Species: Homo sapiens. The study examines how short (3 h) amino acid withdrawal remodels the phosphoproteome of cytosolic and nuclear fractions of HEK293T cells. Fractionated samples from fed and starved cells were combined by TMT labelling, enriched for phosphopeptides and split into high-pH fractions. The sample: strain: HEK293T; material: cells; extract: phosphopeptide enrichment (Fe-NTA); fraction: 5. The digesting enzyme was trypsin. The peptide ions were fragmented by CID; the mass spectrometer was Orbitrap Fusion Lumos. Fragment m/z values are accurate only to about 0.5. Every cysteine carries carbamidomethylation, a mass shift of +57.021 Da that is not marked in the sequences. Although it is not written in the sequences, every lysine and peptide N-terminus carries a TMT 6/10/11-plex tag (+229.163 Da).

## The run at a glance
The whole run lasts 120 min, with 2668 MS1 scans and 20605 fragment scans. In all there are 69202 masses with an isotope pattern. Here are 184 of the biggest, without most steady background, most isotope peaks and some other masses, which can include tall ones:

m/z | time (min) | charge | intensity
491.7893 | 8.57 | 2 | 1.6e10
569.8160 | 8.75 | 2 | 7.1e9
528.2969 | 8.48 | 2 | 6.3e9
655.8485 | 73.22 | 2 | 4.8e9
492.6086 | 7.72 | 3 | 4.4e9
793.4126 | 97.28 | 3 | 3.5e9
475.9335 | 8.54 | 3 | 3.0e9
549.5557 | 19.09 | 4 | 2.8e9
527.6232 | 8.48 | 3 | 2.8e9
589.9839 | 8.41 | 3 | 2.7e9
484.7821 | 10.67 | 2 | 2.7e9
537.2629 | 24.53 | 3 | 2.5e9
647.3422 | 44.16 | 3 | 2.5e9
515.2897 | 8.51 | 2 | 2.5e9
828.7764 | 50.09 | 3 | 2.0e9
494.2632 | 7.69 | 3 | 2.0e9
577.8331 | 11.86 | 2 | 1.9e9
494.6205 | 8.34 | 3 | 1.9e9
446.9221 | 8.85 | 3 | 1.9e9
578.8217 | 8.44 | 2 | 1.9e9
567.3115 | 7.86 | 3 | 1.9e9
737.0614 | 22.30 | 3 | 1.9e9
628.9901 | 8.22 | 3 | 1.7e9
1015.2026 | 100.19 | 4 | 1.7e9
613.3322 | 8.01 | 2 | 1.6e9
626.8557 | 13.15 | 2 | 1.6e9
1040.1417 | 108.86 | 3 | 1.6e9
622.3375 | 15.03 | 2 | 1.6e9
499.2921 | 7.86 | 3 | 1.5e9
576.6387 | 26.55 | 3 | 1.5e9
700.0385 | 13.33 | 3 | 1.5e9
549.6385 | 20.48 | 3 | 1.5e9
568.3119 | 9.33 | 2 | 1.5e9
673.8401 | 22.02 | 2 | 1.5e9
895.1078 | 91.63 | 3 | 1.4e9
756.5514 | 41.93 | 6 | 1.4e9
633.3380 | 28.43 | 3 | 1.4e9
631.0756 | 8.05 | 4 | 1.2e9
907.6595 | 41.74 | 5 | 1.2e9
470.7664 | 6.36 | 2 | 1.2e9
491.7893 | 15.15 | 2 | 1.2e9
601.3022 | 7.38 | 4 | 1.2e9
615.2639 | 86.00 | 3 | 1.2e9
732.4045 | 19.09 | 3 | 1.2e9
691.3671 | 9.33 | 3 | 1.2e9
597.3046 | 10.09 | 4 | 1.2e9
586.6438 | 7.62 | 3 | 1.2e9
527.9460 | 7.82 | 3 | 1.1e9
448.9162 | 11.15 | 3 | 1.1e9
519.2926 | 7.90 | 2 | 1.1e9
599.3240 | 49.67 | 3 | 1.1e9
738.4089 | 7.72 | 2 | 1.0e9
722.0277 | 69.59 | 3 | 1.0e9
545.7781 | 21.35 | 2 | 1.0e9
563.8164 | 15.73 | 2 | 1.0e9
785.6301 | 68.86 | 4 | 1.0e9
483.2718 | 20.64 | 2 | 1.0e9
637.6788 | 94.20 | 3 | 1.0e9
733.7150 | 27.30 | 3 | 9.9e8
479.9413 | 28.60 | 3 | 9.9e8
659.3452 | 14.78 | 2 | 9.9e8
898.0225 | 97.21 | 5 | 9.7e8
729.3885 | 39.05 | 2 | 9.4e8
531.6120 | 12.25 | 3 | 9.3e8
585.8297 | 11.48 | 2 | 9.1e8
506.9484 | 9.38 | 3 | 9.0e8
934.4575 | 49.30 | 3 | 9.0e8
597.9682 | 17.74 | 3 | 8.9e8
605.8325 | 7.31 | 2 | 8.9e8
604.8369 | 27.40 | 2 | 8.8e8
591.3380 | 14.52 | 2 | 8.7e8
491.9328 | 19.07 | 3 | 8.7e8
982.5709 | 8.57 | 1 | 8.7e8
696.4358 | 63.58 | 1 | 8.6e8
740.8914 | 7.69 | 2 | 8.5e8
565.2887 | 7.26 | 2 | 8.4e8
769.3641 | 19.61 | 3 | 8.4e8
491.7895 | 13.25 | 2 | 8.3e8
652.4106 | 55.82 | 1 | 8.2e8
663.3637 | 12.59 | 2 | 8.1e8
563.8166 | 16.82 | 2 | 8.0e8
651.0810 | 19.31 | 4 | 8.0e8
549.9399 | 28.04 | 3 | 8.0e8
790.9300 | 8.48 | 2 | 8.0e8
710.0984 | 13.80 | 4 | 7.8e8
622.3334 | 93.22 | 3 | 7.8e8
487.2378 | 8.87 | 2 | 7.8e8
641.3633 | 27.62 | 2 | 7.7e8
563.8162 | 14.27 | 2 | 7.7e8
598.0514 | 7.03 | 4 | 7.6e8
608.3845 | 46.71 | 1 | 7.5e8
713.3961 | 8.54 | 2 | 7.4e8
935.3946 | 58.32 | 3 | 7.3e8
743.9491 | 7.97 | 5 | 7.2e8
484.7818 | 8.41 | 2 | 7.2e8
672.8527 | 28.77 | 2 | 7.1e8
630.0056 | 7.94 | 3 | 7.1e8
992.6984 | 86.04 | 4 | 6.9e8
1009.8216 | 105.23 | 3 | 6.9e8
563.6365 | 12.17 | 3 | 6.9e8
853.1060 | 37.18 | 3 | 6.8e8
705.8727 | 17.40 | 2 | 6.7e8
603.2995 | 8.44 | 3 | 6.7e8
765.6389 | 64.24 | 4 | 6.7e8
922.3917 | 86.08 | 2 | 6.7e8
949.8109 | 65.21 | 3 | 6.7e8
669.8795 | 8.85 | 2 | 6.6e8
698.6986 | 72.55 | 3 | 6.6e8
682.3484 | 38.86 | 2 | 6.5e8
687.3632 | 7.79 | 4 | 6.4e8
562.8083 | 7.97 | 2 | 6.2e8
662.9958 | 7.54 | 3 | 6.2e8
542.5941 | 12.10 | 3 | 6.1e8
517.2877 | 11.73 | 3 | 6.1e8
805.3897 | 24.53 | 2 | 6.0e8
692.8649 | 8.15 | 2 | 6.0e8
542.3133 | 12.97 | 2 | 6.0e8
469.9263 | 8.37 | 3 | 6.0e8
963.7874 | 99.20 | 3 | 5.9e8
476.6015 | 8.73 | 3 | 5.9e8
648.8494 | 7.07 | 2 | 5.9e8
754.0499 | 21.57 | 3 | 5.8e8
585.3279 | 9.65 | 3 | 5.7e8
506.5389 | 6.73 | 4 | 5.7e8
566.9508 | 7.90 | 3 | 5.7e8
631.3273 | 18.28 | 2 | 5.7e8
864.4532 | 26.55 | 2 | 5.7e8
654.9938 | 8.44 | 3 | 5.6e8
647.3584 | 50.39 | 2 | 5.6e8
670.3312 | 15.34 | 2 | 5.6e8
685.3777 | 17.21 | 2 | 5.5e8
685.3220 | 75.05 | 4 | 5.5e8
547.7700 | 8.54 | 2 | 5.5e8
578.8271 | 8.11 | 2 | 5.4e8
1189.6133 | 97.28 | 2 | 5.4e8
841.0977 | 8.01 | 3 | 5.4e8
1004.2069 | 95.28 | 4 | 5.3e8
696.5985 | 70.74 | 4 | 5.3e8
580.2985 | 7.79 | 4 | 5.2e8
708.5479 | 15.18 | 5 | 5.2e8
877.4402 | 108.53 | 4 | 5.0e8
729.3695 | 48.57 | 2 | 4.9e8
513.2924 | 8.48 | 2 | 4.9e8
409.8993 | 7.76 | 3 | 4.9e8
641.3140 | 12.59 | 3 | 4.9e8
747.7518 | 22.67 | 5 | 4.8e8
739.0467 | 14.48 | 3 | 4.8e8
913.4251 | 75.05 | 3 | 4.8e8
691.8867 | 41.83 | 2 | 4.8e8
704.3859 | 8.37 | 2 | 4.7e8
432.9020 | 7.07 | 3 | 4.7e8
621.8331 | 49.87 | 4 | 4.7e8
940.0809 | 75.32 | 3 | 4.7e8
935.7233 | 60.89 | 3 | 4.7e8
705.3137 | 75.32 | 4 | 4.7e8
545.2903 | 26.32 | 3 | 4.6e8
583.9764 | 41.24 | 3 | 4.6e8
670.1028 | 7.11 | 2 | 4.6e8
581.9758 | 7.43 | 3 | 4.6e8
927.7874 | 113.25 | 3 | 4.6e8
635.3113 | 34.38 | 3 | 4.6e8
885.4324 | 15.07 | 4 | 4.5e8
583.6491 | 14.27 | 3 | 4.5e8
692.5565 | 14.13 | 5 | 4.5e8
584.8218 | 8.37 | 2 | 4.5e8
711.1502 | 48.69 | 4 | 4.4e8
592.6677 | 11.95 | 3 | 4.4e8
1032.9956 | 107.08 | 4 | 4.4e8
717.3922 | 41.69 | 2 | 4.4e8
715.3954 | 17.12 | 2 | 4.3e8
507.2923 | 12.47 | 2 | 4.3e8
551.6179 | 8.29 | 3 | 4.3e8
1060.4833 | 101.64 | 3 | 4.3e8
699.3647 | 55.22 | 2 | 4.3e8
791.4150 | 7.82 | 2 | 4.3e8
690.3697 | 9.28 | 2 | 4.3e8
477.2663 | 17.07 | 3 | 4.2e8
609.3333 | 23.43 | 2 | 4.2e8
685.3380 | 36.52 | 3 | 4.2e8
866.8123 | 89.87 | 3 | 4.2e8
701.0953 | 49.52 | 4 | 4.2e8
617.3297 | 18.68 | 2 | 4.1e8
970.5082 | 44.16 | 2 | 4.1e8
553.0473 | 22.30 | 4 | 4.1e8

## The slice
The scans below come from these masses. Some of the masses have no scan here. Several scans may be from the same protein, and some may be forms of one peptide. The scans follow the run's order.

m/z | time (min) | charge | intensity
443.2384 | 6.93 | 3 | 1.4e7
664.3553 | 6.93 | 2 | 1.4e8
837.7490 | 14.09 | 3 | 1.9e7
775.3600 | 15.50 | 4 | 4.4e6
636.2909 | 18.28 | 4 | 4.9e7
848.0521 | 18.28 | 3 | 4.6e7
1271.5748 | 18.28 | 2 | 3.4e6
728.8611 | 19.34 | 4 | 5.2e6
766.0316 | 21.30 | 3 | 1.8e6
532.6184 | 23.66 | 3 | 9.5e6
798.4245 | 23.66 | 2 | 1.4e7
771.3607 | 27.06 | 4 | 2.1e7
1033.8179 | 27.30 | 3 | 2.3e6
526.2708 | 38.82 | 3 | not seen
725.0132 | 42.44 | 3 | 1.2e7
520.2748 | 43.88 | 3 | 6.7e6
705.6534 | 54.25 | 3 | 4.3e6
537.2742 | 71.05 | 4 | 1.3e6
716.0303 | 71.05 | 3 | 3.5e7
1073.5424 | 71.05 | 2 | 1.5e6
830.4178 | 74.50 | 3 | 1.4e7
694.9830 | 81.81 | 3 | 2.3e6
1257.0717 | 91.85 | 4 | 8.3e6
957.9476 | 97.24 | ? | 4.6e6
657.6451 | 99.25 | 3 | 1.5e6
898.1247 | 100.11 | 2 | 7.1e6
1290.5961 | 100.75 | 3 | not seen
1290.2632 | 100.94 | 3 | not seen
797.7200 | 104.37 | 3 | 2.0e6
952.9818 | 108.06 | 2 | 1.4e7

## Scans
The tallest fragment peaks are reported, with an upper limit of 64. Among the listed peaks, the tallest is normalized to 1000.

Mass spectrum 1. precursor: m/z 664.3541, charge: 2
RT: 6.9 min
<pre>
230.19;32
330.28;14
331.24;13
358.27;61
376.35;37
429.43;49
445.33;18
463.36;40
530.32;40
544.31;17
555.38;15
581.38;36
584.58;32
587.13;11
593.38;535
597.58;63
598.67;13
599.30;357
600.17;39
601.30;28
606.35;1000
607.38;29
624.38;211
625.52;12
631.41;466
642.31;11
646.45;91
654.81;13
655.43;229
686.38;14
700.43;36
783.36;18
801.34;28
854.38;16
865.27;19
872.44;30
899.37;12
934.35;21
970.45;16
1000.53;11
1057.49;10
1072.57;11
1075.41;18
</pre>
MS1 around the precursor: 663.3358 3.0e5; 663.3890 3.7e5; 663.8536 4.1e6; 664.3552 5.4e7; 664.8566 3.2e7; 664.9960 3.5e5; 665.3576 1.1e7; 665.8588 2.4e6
Best candidate: QATS(+79.97)PASK
Est. probability: 99%
Competing matches: n/a
Marked peaks: y1 at 376.35, b2 at 429.43, y2 at 463.36, b3 at 530.32, b4-H3PO4 at 599.30, b4-H3PO4 isotope at 600.17, y4 at 631.41, parent-H2O++ at 655.43, y5-H3PO4 at 700.43, y7-H3PO4 at 872.44, b7-H2O at 934.35

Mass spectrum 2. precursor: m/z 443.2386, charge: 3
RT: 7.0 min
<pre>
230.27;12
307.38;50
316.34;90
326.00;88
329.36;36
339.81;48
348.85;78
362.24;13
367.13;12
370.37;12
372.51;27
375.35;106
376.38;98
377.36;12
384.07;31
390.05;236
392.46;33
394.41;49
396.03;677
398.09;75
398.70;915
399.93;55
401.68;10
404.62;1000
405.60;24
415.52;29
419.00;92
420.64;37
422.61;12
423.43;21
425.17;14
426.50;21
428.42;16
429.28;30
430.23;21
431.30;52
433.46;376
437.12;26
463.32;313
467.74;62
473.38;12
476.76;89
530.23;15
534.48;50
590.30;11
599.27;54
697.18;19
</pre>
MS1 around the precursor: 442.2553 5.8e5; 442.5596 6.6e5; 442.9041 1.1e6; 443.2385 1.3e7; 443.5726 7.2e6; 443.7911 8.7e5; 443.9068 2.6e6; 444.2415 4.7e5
Best candidate: QATS(+79.97)PASK
Est. probability: 85%
Competing matches: n/a
Marked peaks: y4++ at 316.34, b5-H3PO4++ at 348.85, b2 at 429.28, b6++ at 433.46, y2 at 463.32, b7++ at 476.76, y3 at 534.48

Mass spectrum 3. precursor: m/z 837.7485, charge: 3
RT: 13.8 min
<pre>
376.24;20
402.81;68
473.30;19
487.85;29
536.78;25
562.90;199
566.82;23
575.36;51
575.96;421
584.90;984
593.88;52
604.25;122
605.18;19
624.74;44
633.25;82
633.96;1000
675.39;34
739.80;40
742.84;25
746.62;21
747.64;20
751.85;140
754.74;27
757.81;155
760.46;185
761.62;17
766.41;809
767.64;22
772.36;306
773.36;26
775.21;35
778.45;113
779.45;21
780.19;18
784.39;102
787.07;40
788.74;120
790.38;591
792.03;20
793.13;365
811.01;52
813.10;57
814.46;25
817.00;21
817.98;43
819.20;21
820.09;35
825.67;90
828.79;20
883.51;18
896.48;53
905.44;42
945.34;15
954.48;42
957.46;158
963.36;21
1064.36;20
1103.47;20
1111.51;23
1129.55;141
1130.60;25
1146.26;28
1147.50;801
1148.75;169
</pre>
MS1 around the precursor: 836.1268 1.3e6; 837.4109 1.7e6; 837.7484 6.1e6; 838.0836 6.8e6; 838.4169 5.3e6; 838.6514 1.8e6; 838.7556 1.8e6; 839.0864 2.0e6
Best candidate: SATDGNTSTT(+79.97)PPTS(+79.97)AKK
Est. probability: 45%
Competing matches: SATDGNTSTT(+79.97)PPT(+79.97)SAKK (prob. 40%)
The site of the modification is ambiguous.
Marked peaks for the leading candidate: y3++ at 402.81, y5-H3PO4++ at 487.85, b4 at 604.25, b4 isotope at 605.18, a5 at 633.25, y7++ at 633.96, y11-H3PO4++ at 820.09, y13-H3PO4++ at 905.44, b8 at 963.36, b10-H3PO4 at 1147.50

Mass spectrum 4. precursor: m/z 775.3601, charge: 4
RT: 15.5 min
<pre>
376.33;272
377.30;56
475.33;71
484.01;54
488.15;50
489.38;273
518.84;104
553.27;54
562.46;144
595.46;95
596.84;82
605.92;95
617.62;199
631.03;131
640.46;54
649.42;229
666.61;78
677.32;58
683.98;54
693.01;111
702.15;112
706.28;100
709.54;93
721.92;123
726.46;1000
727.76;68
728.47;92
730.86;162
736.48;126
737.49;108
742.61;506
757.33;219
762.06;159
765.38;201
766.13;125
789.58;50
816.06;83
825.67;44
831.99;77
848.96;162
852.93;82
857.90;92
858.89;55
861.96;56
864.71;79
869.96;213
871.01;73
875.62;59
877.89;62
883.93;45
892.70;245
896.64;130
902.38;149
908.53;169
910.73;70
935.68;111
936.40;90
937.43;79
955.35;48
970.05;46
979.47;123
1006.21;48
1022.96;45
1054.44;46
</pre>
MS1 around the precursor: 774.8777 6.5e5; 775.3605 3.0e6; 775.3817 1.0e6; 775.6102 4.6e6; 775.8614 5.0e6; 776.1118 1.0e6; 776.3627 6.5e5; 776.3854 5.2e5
Best candidate: M(+15.99)AEESSSSSSSSS(+79.97)PTAATSQQQQLK
Est. probability: 20%
Competing matches: M(+15.99)AEESS(+79.97)SSSSSSSPTAATSQQQQLK (prob. 15%); M(+15.99)AEES(+79.97)SSSSSSSSPTAATSQQQQLK (prob. 10%); M(+15.99)AEESSSSSS(+79.97)SSSPTAATSQQQQLK (prob. 10%)
The site of the modification is ambiguous.
Marked peaks for the leading candidate: y1 at 376.33, y2 at 489.38, y8++ at 595.46, y3 at 617.62, y9++ at 631.03, y10++ at 666.61, b12-H2O++ at 693.01, b12++ at 702.15, b4 at 706.28, y4-NH3 at 728.47, b13-H3PO4++ at 736.48, y12++ or a5 at 765.38, y13++ at 848.96, y14++ at 892.70, y15++ at 936.40, y16++ at 979.47, y17++ at 1022.96, b8 at 1054.44

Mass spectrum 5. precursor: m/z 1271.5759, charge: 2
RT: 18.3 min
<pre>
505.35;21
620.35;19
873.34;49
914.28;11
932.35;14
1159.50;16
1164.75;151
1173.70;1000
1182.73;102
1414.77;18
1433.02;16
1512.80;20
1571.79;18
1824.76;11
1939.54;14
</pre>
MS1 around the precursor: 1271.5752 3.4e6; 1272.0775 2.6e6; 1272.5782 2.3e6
Best candidate: WGREDKS(+79.97)DQS(+79.97)DDEK
Est. probability: 90%
Competing matches: n/a
Marked peaks: y2 at 505.35, y3 at 620.35, b5 at 873.34, y6-H3PO4 at 932.35, b8-H3PO4 at 1414.77, b8 at 1512.80, y9-H3PO4 at 1571.79, b11-H3PO4 at 1824.76

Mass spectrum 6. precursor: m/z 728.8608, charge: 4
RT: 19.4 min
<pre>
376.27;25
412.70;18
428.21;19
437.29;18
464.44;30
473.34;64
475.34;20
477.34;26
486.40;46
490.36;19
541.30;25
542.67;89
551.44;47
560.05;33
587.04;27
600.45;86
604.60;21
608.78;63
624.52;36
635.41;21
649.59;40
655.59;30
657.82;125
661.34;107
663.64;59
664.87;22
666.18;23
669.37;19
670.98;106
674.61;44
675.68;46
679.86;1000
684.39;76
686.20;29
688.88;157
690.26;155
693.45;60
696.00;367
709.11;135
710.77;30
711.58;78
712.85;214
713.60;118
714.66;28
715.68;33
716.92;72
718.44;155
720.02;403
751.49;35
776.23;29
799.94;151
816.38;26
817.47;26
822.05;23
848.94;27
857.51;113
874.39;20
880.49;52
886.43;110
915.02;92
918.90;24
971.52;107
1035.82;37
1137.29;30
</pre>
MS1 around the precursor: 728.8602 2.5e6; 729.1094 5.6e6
Best candidate: SRSTT(+79.97)ELDDYSTNKN(+0.98)GNNK
Est. probability: 85%
Competing matches: n/a
Marked peaks: y1 at 376.27, b6-H3PO4++ at 437.29, y2 at 490.36, b7++ at 542.67, b8-H3PO4++ at 551.44, b8++ at 600.45, b9-H3PO4++ at 608.78, b9++ at 657.82, y4 or b4 at 661.34, b10-H3PO4++ at 690.26, y9++ at 718.44, y10++ at 799.94, y11++ at 857.51, y12++ at 915.02, b6 or y13++ at 971.52

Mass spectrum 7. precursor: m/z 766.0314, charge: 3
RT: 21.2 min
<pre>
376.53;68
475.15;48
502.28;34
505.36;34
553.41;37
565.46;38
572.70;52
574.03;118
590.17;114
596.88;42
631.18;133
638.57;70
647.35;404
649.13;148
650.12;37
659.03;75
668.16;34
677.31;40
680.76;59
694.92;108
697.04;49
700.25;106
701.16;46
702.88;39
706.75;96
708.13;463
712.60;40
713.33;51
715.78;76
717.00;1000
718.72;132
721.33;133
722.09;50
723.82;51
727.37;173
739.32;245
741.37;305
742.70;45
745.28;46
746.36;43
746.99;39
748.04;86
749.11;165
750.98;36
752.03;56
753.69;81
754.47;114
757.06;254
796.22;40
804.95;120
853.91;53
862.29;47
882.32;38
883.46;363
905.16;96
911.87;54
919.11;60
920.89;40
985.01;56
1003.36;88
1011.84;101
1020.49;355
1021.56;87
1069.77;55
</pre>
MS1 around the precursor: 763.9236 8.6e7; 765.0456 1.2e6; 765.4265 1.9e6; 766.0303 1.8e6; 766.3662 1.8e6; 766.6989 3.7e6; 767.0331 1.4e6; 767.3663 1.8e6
Best candidate: MNDS(+79.97)MDTSNKEEK
Est. probability: 85%
Competing matches: n/a
Marked peaks: b2 at 475.15, y2 at 505.36, b3 at 590.17, y7++ at 647.35, b4-H2O at 739.32, b4 at 757.06, y10-H3PO4++ at 804.95, y10++ at 853.91, b6 at 1003.36

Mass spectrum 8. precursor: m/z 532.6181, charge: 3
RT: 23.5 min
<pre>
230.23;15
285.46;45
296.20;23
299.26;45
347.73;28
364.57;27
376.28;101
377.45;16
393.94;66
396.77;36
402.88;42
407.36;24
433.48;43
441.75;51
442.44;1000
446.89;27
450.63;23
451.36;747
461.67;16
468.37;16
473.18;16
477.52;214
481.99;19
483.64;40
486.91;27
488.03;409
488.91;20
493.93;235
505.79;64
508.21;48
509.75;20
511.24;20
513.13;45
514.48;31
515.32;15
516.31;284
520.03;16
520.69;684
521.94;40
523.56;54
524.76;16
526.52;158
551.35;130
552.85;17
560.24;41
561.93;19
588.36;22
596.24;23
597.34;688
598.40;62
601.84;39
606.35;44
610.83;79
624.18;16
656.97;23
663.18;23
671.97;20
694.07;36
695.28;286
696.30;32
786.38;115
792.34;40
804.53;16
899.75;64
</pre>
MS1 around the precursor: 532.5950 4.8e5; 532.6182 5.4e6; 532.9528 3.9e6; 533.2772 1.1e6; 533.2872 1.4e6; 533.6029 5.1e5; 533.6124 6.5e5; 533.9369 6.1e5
Best candidate: INS(+79.97)APPTETK
Est. probability: 99%
Competing matches: n/a
Marked peaks: b5-H3PO4++ at 347.73, y1 at 376.28, y1 isotope at 377.45, y5++ at 402.88, y6-H2O++ at 442.44, b7-H3PO4++ at 446.89, y6++ at 451.36, y2 at 477.52, b8-H2O++ at 551.35, y3-H2O at 588.36, a3 at 596.24, b4-H3PO4 at 597.34, b4-H3PO4 isotope at 598.40, b9++ at 610.83, b4 at 695.28, b4 isotope at 696.30, y5-H2O at 786.38, b5 at 792.34

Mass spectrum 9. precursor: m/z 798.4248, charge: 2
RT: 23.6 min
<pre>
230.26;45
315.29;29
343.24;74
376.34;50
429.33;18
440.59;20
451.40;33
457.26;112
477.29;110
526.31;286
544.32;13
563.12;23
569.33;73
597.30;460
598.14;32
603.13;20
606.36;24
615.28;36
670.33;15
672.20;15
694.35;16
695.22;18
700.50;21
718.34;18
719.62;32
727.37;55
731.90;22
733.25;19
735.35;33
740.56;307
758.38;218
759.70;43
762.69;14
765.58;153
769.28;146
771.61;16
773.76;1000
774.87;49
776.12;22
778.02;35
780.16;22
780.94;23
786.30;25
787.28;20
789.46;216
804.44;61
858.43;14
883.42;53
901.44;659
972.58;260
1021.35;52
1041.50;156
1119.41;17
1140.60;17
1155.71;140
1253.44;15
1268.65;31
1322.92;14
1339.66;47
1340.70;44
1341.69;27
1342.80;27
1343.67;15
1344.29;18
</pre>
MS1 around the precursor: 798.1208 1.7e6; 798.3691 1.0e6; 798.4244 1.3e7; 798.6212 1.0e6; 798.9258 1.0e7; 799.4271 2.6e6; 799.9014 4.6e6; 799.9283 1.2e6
Same neutral mass as scan 8, in a different charge state and at about the same time. Recurring here: that scan's y1, y2 and y6++.
Best candidate: INS(+79.97)APPTETK
Est. probability: 99%
Competing matches: n/a
Marked peaks: a1 at 315.29, b1 at 343.24, y1 at 376.34, a2 at 429.33, y6++ at 451.40, b2 at 457.26, y2 at 477.29, b3-H3PO4 at 526.31, b4-H3PO4 at 597.30, b4-H3PO4 isotope at 598.14, y3 at 606.36, b5-H3PO4 at 694.35, parent-H2O++ at 789.46, y5 at 804.44, y6-H2O at 883.42, y6 at 901.44, y7 at 972.58, y8-H3PO4 at 1041.50, y9-H3PO4 at 1155.71

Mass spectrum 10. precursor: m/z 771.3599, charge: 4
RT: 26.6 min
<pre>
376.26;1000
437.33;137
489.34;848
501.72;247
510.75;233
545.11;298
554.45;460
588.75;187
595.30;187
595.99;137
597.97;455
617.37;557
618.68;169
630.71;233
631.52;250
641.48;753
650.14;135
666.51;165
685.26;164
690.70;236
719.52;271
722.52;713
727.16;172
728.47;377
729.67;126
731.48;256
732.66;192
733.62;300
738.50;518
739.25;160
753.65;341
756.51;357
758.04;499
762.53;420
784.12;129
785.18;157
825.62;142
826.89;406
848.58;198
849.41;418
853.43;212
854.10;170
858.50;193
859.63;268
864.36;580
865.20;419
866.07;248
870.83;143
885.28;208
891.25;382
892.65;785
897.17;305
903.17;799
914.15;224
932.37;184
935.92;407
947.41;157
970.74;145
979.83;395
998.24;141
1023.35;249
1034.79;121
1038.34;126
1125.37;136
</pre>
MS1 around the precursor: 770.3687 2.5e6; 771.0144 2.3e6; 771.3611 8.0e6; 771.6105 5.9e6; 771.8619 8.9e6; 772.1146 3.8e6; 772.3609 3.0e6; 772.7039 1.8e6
Best candidate: MAEESSSSSSSSS(+79.97)PTAATSQQQQLK
Est. probability: 30%
Competing matches: MAEESSSS(+79.97)SSSSSPTAATSQQQQLK (prob. 10%); MAEESSSSSS(+79.97)SSSPTAATSQQQQLK (prob. 10%); MAEESSSSSSSS(+79.97)SPTAATSQQQQLK (prob. 10%)
The site of the modification is ambiguous.
Marked peaks for the leading candidate: y1 at 376.26, y5++ at 437.33, y2 at 489.34, y3 at 617.37, y10++ at 666.51, b13-H3PO4++ or y4-NH3 at 728.47, y13++ at 849.41, b6 at 864.36, y14++ at 892.65, y15++ at 935.92, b17++ at 947.41, y16++ at 979.83, b18++ at 998.24, y17++ at 1023.35, b8 at 1038.34, b9 at 1125.37

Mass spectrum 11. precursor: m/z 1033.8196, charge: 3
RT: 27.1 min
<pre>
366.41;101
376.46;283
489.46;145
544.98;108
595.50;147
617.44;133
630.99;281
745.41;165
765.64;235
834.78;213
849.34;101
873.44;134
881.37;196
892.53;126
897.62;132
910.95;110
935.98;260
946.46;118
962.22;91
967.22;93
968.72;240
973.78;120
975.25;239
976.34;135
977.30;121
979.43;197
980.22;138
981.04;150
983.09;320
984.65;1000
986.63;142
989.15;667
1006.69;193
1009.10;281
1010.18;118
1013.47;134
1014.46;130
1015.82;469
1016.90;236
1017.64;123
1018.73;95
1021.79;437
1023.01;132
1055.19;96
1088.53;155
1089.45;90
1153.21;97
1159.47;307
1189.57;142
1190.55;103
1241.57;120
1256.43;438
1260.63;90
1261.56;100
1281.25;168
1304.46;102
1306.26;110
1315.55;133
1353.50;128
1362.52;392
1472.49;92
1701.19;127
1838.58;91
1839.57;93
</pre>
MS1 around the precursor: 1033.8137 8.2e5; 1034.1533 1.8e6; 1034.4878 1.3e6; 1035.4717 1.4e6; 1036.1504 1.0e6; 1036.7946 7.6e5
Best candidate: M(+15.99)AEESSSSSSSSS(+79.97)PTAATSQQQQLK via the M+1 peak
Est. probability: 75%
Competing matches: M(+15.99)AEESSSSSSSS(+79.97)SPTAATSQQQQLK via the M+1 peak (prob. 10%)
The site of the modification is ambiguous.
Marked peaks for the leading candidate: y1 at 376.46, y2 at 489.46, y7++ at 544.98, y8++ at 595.50, y3 at 617.44, y9++ at 630.99, y4 at 745.41, y12++ at 765.64, y13++ at 849.34, y5 at 873.44, y14++ at 892.53, b16-H2O++ at 910.95, y15++ at 935.98, b17-H2O++ at 946.46, b7 at 967.22, y16++ at 979.43, y18-H3PO4++ at 1017.64, y7 at 1088.53, y7 isotope at 1089.45, y8 at 1189.57, y8 isotope at 1190.55, b22++ at 1241.57, b23-H3PO4++ at 1256.43, y9 at 1260.63, y22++ at 1261.56, b11 at 1315.55, b24++ at 1362.52, b16 at 1838.58, b16 isotope at 1839.57

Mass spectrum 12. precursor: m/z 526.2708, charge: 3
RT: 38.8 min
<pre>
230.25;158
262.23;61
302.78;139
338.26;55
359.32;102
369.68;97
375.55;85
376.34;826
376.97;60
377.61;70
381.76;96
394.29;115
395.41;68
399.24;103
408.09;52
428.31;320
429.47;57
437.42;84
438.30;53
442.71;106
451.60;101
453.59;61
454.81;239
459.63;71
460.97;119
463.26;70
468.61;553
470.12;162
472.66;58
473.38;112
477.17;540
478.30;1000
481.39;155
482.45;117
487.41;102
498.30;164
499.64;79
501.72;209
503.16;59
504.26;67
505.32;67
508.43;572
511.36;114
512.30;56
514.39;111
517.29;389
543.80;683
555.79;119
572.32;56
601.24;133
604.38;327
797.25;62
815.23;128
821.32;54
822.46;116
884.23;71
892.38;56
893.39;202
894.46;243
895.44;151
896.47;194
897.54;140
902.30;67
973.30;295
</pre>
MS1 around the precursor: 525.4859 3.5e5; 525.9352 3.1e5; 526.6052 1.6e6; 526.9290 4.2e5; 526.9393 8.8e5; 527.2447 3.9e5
Best candidate: AS(+79.97)PSYSALDK
Est. probability: 80%
Competing matches: ASPSY(+79.97)SALDK (prob. 10%); ASPS(+79.97)YSALDK (prob. 5%)
The site of the modification is ambiguous.
Marked peaks for the leading candidate: y3++ at 302.78, y4++ at 338.26, b5-H3PO4++ or y1-NH3 at 359.32, y1 at 376.34, y5++ at 381.76, b5-H2O++ at 399.24, b5++ at 408.09, b6-H2O++ at 442.71, b6++ at 451.60, y6++ at 463.26, y2-H2O at 473.38, b7-H2O++ at 478.30, b7++ at 487.41, b8++ at 543.80, y8++ at 555.79, b9++ at 601.24, y3 at 604.38, b5-H2O at 797.25, b5 at 815.23, b6 at 902.30, b7 at 973.30

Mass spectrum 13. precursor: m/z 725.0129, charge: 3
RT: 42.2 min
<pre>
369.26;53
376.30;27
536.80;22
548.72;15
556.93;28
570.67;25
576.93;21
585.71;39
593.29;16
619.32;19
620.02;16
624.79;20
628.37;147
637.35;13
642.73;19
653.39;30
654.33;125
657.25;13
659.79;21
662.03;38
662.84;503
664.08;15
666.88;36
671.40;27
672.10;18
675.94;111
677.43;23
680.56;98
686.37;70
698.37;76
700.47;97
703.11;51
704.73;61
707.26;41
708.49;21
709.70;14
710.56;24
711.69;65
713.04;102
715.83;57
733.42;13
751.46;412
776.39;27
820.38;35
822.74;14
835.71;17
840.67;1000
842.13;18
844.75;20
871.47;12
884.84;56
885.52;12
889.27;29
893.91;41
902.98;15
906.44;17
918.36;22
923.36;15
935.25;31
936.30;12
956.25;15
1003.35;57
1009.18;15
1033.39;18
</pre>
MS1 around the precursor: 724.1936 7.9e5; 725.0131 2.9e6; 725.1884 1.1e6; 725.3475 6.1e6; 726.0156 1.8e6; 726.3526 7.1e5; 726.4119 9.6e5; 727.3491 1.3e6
Best candidate: MITNSLNHDS(+79.97)PPSTPPR
Est. probability: 99%
Competing matches: n/a
Marked peaks: y3 at 369.26, y10-H3PO4++ at 536.80, y10++ at 585.71, b9++ at 628.37, y6 at 654.33, b10-H3PO4++ at 662.84, b4-H2O at 671.40, y7 at 751.46, b5 at 776.39, y8-H3PO4 at 820.38, y8 at 918.36

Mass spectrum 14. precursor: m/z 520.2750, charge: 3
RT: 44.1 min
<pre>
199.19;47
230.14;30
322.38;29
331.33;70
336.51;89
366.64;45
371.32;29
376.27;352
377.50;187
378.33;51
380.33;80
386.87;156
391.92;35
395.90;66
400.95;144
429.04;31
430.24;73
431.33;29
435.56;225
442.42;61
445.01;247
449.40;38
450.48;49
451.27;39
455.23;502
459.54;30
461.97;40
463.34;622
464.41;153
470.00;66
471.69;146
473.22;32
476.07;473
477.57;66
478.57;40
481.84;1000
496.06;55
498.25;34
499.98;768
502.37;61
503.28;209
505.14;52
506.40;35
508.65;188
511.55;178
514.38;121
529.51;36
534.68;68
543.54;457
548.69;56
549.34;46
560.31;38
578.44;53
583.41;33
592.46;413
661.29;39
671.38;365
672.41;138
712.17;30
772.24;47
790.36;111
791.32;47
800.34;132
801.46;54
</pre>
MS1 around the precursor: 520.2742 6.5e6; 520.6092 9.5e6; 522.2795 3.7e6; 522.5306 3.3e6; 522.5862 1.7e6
Best candidate: LSLQES(+79.97)ESK
Est. probability: 99%
Competing matches: n/a
Marked peaks: y4-H3PO4++ at 331.33, b4++ at 336.51, y1 at 376.27, y4++ at 380.33, b5++ at 400.95, b2 at 430.24, b2 isotope at 431.33, b6-H3PO4++ at 435.56, y5++ at 445.01, y2 at 463.34, y2 isotope at 464.41, b7-H3PO4++ or y6-H2O++ at 499.98, y6++ at 508.65, parent-H2O+++ at 514.38, b8-H3PO4++ or b3 at 543.54, y3 or b8++ at 592.46, y4-H3PO4 at 661.29, b4 at 671.38, b4 isotope at 672.41, y5-H3PO4 at 790.36, y5-H3PO4 isotope at 791.32, b5 at 800.34, b5 isotope at 801.46

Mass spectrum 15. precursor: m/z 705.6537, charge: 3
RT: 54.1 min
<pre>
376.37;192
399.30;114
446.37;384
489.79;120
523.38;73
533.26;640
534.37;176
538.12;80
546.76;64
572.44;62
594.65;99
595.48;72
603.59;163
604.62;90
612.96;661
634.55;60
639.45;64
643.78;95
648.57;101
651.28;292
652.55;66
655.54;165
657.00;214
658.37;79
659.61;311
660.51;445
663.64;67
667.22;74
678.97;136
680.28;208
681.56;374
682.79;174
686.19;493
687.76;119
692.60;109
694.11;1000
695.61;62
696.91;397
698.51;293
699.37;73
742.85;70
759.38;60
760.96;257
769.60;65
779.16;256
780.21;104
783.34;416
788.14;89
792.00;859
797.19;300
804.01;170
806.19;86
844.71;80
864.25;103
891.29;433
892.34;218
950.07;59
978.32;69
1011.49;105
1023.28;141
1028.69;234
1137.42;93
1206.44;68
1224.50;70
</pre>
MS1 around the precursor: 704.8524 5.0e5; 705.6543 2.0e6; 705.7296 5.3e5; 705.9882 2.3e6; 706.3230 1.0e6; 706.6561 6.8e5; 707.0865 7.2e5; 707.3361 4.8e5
Best candidate: SANNT(+79.97)PENSPNFPNFR
Est. probability: 50%
Competing matches: S(+79.97)ANNTPENSPNFPNFR (prob. 40%)
The site of the modification is ambiguous.
Marked peaks for the leading candidate: y7++ at 446.37, y8++ at 489.79, y4 at 533.26, y4 isotope at 534.37, y9++ at 546.76, b9++ at 612.96, y11++ at 659.61, y5 at 680.28, b12-H3PO4++ at 742.85, b5-H2O at 779.16, b5-H2O isotope at 780.21, b12++ at 792.00, b5 at 797.19, y14++ at 864.25, y7 at 891.29, y7 isotope at 892.34, y8 at 978.32, b7 at 1023.28, b8 at 1137.42, b9-H2O at 1206.44, b9 at 1224.50

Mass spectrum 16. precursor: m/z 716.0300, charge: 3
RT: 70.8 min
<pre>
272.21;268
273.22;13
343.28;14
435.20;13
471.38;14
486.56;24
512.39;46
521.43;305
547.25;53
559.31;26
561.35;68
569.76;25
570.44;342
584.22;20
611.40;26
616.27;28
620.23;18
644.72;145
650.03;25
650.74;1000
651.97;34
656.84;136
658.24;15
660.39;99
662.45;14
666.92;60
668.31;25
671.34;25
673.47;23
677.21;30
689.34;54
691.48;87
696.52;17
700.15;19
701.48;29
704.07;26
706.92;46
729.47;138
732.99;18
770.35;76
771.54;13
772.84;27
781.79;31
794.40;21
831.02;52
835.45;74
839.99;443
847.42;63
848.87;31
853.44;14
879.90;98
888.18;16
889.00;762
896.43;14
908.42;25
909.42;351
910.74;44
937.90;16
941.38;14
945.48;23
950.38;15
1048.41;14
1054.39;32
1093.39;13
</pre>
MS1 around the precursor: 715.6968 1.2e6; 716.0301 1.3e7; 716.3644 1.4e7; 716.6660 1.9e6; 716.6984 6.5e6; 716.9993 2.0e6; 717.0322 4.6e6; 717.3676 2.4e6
Best candidate: ISEGLPT(+79.97)PTKMT(+79.97)PR
Est. probability: 95%
Competing matches: n/a
Marked peaks: y2 at 272.21, y7-H3PO4++ at 521.43, b3 at 559.31, y7++ at 570.44, b4 at 616.27, y9-H3PO4++ at 660.39, b5 at 729.47, y11++ at 794.40, b11++ at 847.42, b12-H3PO4++ at 889.00, b7-H3PO4 at 909.42

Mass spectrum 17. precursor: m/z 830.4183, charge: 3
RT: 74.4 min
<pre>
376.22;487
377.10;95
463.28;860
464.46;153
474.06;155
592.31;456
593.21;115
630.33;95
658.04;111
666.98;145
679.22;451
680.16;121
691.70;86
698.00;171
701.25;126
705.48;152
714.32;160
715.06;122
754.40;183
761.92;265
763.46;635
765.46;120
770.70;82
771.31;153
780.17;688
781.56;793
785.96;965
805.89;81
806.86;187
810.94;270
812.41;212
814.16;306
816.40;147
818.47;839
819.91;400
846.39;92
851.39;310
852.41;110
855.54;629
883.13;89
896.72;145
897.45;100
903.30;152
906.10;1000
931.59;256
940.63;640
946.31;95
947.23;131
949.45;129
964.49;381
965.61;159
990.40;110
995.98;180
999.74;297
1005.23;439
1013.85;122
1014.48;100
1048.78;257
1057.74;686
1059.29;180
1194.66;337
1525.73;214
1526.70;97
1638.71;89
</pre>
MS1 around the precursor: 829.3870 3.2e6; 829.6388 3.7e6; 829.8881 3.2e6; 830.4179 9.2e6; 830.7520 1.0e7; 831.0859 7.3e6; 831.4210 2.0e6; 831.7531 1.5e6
Best candidate: VTAEADSSS(+79.97)PTGILATSESK
Est. probability: 80%
Competing matches: VTAEADSS(+79.97)SPTGILATSESK (prob. 10%); VTAEADS(+79.97)SSPTGILATSESK (prob. 5%)
The site of the modification is ambiguous.
Marked peaks for the leading candidate: y1 at 376.22, y1 isotope at 377.10, y2 at 463.28, y2 isotope at 464.46, y3 at 592.31, y3 isotope at 593.21, b4 at 630.33, b12-H3PO4++ or y11-H2O++ at 658.04, y11++ at 666.98, y4 at 679.22, y4 isotope at 680.16, b12-H2O++ at 698.00, b5 or y12-H3PO4++ at 701.25, b13-H3PO4++ at 714.32, b13-H2O++ at 754.40, b13++ at 763.46, b14-H3PO4++ at 771.31, b15-H3PO4++ at 806.86, b14-H2O++ at 810.94, b6 at 816.40, b14++ at 819.91, b15-H2O++ or y15-H3PO4++ at 846.39, y6 at 851.39, y6 isotope at 852.41, b15++ at 855.54, b7 at 903.30, b16++ at 906.10, b17-H2O++ at 940.63, b17++ at 949.45, y7 at 964.49, y7 isotope at 965.61, b8 at 990.40, b18++ at 1013.85, b19++ at 1057.74, b13 at 1525.73, b13 isotope at 1526.70, b14 at 1638.71

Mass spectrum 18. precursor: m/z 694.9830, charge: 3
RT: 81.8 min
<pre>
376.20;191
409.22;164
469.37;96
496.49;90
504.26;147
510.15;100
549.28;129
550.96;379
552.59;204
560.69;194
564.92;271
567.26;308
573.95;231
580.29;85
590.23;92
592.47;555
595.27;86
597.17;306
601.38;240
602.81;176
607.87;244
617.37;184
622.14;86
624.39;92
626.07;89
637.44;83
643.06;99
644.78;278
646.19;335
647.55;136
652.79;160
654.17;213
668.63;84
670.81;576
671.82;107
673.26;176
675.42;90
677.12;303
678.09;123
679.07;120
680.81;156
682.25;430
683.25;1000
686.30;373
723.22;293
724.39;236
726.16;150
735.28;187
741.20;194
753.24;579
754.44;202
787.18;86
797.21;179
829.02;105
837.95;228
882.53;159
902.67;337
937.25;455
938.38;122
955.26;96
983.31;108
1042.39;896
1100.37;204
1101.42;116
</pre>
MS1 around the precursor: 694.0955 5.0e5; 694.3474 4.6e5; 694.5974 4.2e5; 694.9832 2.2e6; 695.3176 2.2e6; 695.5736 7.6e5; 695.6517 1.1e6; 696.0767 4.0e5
Best candidate: S(+79.97)WASPVYTEADGTFSR
Est. probability: 60%
Competing matches: SWAS(+79.97)PVYTEADGTFSR (prob. 40%)
The site of the modification is ambiguous.
Marked peaks for the leading candidate: y3 at 409.22, y4 at 510.15, y5 at 567.26, y10++ at 573.95, b8++ at 601.38, b3 at 654.17, y6 at 682.25, b4-H2O at 723.22, y7-H2O at 735.28, b4 at 741.20, y7 at 753.24, b12++ at 787.18, b13++ at 837.95, b6 at 937.25, b6 isotope at 938.38, y9 at 983.31, b7 at 1100.37, b7 isotope at 1101.42

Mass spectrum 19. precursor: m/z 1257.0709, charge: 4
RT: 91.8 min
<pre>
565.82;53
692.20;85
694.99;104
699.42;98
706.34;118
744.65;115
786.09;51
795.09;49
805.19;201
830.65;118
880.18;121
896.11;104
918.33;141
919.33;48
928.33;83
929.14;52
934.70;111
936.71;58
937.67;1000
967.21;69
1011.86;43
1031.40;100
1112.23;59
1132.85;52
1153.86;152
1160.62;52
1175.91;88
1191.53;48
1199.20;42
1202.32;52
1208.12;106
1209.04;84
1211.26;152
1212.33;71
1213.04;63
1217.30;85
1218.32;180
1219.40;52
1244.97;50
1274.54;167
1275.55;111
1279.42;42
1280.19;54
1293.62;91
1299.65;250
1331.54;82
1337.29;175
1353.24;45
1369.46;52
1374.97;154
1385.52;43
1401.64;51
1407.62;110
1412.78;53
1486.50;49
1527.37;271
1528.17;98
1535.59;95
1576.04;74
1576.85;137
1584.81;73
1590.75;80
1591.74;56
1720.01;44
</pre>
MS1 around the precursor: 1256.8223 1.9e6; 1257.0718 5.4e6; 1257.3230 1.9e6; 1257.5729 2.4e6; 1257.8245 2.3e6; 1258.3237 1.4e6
Best candidate: no peptide assigned

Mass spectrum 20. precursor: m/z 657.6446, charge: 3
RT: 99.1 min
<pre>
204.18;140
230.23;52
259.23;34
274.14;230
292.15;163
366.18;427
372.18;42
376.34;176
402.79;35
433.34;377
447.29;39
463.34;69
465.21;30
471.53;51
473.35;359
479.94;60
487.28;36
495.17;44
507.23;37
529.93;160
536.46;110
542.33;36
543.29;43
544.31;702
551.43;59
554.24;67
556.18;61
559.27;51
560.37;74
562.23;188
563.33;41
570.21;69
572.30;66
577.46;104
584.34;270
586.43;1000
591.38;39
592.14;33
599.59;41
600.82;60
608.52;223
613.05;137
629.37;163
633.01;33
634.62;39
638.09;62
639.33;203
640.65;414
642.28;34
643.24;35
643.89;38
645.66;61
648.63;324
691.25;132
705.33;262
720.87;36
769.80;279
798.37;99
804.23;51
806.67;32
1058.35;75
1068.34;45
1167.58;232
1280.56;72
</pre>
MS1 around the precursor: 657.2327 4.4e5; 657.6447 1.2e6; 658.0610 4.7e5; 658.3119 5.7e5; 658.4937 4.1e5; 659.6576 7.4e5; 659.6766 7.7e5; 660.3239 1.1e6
Best candidate: MYS(+79.97)FDDVLEEGK
Est. probability: 80%
Competing matches: MY(+79.97)SFDDVLEEGK (prob. 20%)
The site of the modification is ambiguous.
Marked peaks for the leading candidate: y1 at 376.34, y5++ at 402.79, y2 at 433.34, y3-H2O at 544.31, y3 at 562.23, y3 isotope at 563.33, b7++ at 584.34, b8++ or y9++ at 640.65, b3 or y4 at 691.25, b9++ at 705.33, b10-H3PO4++ at 720.87, b10++ at 769.80, b11++ at 798.37, b6 at 1068.34, b7 at 1167.58

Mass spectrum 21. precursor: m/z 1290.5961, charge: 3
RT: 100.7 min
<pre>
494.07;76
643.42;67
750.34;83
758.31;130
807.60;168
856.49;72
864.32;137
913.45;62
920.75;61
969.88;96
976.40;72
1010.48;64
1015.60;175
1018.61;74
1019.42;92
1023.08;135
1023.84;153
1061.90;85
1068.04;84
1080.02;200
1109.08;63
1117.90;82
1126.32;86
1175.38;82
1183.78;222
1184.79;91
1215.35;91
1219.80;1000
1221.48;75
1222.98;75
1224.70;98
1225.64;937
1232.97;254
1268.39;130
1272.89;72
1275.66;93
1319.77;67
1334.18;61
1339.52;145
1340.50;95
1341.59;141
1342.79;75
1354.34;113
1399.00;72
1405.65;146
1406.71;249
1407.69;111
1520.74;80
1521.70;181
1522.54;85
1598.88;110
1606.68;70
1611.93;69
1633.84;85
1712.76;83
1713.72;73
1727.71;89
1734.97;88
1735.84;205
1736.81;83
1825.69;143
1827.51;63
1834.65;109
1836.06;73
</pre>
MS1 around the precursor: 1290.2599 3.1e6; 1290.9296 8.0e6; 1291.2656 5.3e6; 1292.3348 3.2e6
Best candidate: Q(+0.98)SKS(+79.97)DS(+79.97)DDDDLPNVTLDSVNETGSTALSIAR
Est. probability: 85%
Competing matches: n/a
Marked peaks: b5-H3PO4++ at 494.07, b9-H3PO4++ at 750.34, b11-H3PO4++ at 864.32, b13-H3PO4++ at 969.88, y10 at 976.40, y20++ at 1023.08, y21++ at 1080.02, b16++ at 1175.38, y12 at 1219.80, b17++ at 1232.97, b20-H3PO4++ at 1334.18, a7 at 1339.52, b21-H3PO4++ at 1399.00, y14 at 1405.65, y15 at 1520.74, y16 at 1633.84, b11-H3PO4 at 1727.71, y17 at 1734.97, b11 at 1825.69

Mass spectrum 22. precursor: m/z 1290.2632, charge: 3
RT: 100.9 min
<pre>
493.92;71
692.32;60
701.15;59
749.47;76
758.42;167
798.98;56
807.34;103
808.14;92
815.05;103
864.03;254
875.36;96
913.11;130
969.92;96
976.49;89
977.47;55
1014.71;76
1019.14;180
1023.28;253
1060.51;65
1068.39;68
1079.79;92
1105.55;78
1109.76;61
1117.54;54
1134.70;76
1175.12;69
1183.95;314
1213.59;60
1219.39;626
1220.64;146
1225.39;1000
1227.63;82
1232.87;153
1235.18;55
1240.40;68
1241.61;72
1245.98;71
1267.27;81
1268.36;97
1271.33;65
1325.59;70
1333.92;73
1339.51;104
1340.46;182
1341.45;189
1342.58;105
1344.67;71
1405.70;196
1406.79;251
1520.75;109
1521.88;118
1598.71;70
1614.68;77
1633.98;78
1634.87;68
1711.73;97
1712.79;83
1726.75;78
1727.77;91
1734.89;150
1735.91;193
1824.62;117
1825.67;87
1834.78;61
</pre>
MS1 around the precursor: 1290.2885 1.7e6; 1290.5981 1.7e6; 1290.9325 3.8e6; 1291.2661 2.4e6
Best candidate: QSKS(+79.97)DS(+79.97)DDDDLPNVTLDSVNETGSTALSIAR
Est. probability: 35%
Competing matches: QS(+79.97)KSDS(+79.97)DDDDLPNVTLDSVNETGSTALSIAR (prob. 30%); QS(+79.97)KS(+79.97)DSDDDDLPNVTLDSVNETGSTALSIAR (prob. 30%)
The site of the modification is ambiguous.
Marked peaks for the leading candidate: b5-H3PO4++ at 493.92, b8-H3PO4++ at 692.32, b9++ at 798.98, b10-H3PO4++ at 807.34, b11-H3PO4++ at 864.03, y9 at 875.36, b11++ at 913.11, b13-H3PO4++ at 969.92, y10 at 976.49, y10 isotope at 977.47, b14-H3PO4++ at 1019.14, y20++ at 1023.28, y21++ at 1079.79, y11 at 1105.55, b16++ at 1175.12, b17-H3PO4++ at 1183.95, y12 at 1219.39, b17++ at 1232.87, b18-H2O++ at 1267.27, b19++ at 1325.59, b20-H3PO4++ at 1333.92, y14 at 1405.70, y15 at 1520.75, y15 isotope at 1521.88, y16 at 1633.98, y16 isotope at 1634.87, b10 at 1711.73, b11-H3PO4 at 1726.75, b11-H3PO4 isotope at 1727.77, y17 at 1734.89, y17 isotope at 1735.91, b11 at 1824.62, b11 isotope at 1825.67

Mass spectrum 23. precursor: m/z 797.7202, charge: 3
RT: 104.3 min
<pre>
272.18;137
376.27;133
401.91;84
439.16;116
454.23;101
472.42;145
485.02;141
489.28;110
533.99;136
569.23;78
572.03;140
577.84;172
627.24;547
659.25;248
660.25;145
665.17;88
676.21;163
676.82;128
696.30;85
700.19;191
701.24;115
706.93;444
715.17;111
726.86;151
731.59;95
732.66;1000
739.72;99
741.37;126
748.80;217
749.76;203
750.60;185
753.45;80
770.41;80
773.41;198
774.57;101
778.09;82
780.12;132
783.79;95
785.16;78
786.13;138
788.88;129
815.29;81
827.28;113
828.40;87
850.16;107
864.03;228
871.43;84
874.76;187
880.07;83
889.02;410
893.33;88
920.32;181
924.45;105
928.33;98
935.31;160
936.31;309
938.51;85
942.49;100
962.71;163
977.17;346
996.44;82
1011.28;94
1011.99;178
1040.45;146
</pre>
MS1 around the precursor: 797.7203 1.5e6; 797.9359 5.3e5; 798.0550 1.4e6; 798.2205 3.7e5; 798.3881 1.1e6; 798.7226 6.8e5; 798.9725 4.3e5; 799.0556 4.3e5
Best candidate: HS(+79.97)HGPLQADVFVELLS(+79.97)PR
Est. probability: 99%
Competing matches: n/a
Marked peaks: y2 at 272.18, y3 at 439.16, y4-H3PO4 at 454.23, b7-H3PO4++ at 485.02, b8++ at 569.23, b9-H3PO4++ at 577.84, b9++ or b10-H3PO4++ at 627.24, y5 at 665.17, y13++ or y14-H3PO4++ at 783.79, b13++ at 864.03, b14-H3PO4++ at 871.43, y7 at 893.33, b6 at 938.51, y8-H3PO4 at 942.49, b15++ at 977.17, y8 at 1040.45

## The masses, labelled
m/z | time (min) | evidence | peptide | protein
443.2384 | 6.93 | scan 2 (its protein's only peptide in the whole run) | QATS(+79.97)PASK | UBTF (rests on one peptide)
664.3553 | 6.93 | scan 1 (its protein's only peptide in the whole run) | QATS(+79.97)PASK | UBTF (rests on one peptide)
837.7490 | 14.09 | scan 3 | SATDGNTSTT(+79.97)PPTS(+79.97)AKK (site uncertain) | CUL4B
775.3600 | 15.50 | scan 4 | M(+15.99)AEESSSSSSSSS(+79.97)PTAATSQQQQLK (only a guess) | CUL4B, if the peptide is right
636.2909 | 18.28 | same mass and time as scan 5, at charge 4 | WGREDKS(+79.97)DQS(+79.97)DDEK | LEO1
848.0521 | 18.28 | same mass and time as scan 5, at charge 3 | WGREDKS(+79.97)DQS(+79.97)DDEK | LEO1
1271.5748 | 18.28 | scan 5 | WGREDKS(+79.97)DQS(+79.97)DDEK | LEO1
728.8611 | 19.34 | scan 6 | SRSTT(+79.97)ELDDYSTNKN(+0.98)GNNK | LMO7 (or a close relative)
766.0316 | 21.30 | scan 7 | MNDS(+79.97)MDTSNKEEK | RB1
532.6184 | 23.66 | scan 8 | INS(+79.97)APPTETK | BAZ1A
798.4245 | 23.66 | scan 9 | INS(+79.97)APPTETK | BAZ1A
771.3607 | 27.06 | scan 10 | MAEESSSSSSSSS(+79.97)PTAATSQQQQLK (only a guess) | CUL4B, if the peptide is right
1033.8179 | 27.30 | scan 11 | M(+15.99)AEESSSSSSSSS(+79.97)PTAATSQQQQLK via the M+1 peak (site uncertain) | CUL4B
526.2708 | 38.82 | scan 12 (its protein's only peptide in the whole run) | AS(+79.97)PSYSALDK (site uncertain) | HOXC10 (rests on one peptide)
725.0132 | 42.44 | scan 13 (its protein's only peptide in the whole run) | MITNSLNHDS(+79.97)PPSTPPR | C19orf47 (rests on one peptide)
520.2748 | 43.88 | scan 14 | LSLQES(+79.97)ESK | BAZ1A
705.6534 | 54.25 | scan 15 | SANNT(+79.97)PENSPNFPNFR (site uncertain) | BAZ1A
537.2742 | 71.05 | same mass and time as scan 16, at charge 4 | ISEGLPT(+79.97)PTKMT(+79.97)PR | RB1
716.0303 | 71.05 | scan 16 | ISEGLPT(+79.97)PTKMT(+79.97)PR | RB1
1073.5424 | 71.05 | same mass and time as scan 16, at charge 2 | ISEGLPT(+79.97)PTKMT(+79.97)PR | RB1
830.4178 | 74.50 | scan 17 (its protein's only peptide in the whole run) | VTAEADSSS(+79.97)PTGILATSESK (site uncertain) | SHTN1 (rests on one peptide)
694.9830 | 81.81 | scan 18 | S(+79.97)WASPVYTEADGTFSR (site uncertain) | LMO7
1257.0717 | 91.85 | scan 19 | no label | -
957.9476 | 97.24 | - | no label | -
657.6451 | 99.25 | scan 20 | MYS(+79.97)FDDVLEEGK (site uncertain) | LMO7 (or a close relative)
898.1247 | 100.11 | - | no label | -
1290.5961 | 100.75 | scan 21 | Q(+0.98)SKS(+79.97)DS(+79.97)DDDDLPNVTLDSVNETGSTALSIAR | KLF12
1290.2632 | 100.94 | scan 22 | QSKS(+79.97)DS(+79.97)DDDDLPNVTLDSVNETGSTALSIAR (site uncertain) | KLF12
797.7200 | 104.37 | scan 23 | HS(+79.97)HGPLQADVFVELLS(+79.97)PR | BAZ1A
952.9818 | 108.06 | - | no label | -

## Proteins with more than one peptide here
- Scans 3 and 11: 2 peptides of Cullin-4B (CUL4B, Q13620). These scans cover residues 40-56 and 134-158 of its 913 residues. Scans 4 and 10 may belong here too.
- Scans 6, 18 and 20: 3 peptides of Isoform 3 of LIM domain only protein 7 (LMO7, Q8WWI1-3). These scans cover residues 342-357, 469-480 and 1087-1105 of its 1349 residues. 2 of the peptides could also come from a close relative.
- Scans 7 and 16: 2 peptides of Retinoblastoma-associated protein (RB1, P06400). These scans cover residues 815-828 and 916-928 of its 928 residues.
- Scans 8, 9, 14, 15 and 23: 4 peptides of Bromodomain adjacent to zinc finger domain protein 1A (BAZ1A, Q9NRL2). These scans cover residues 1318-1327, 1338-1355, 1363-1378 and 1397-1405 of its 1556 residues.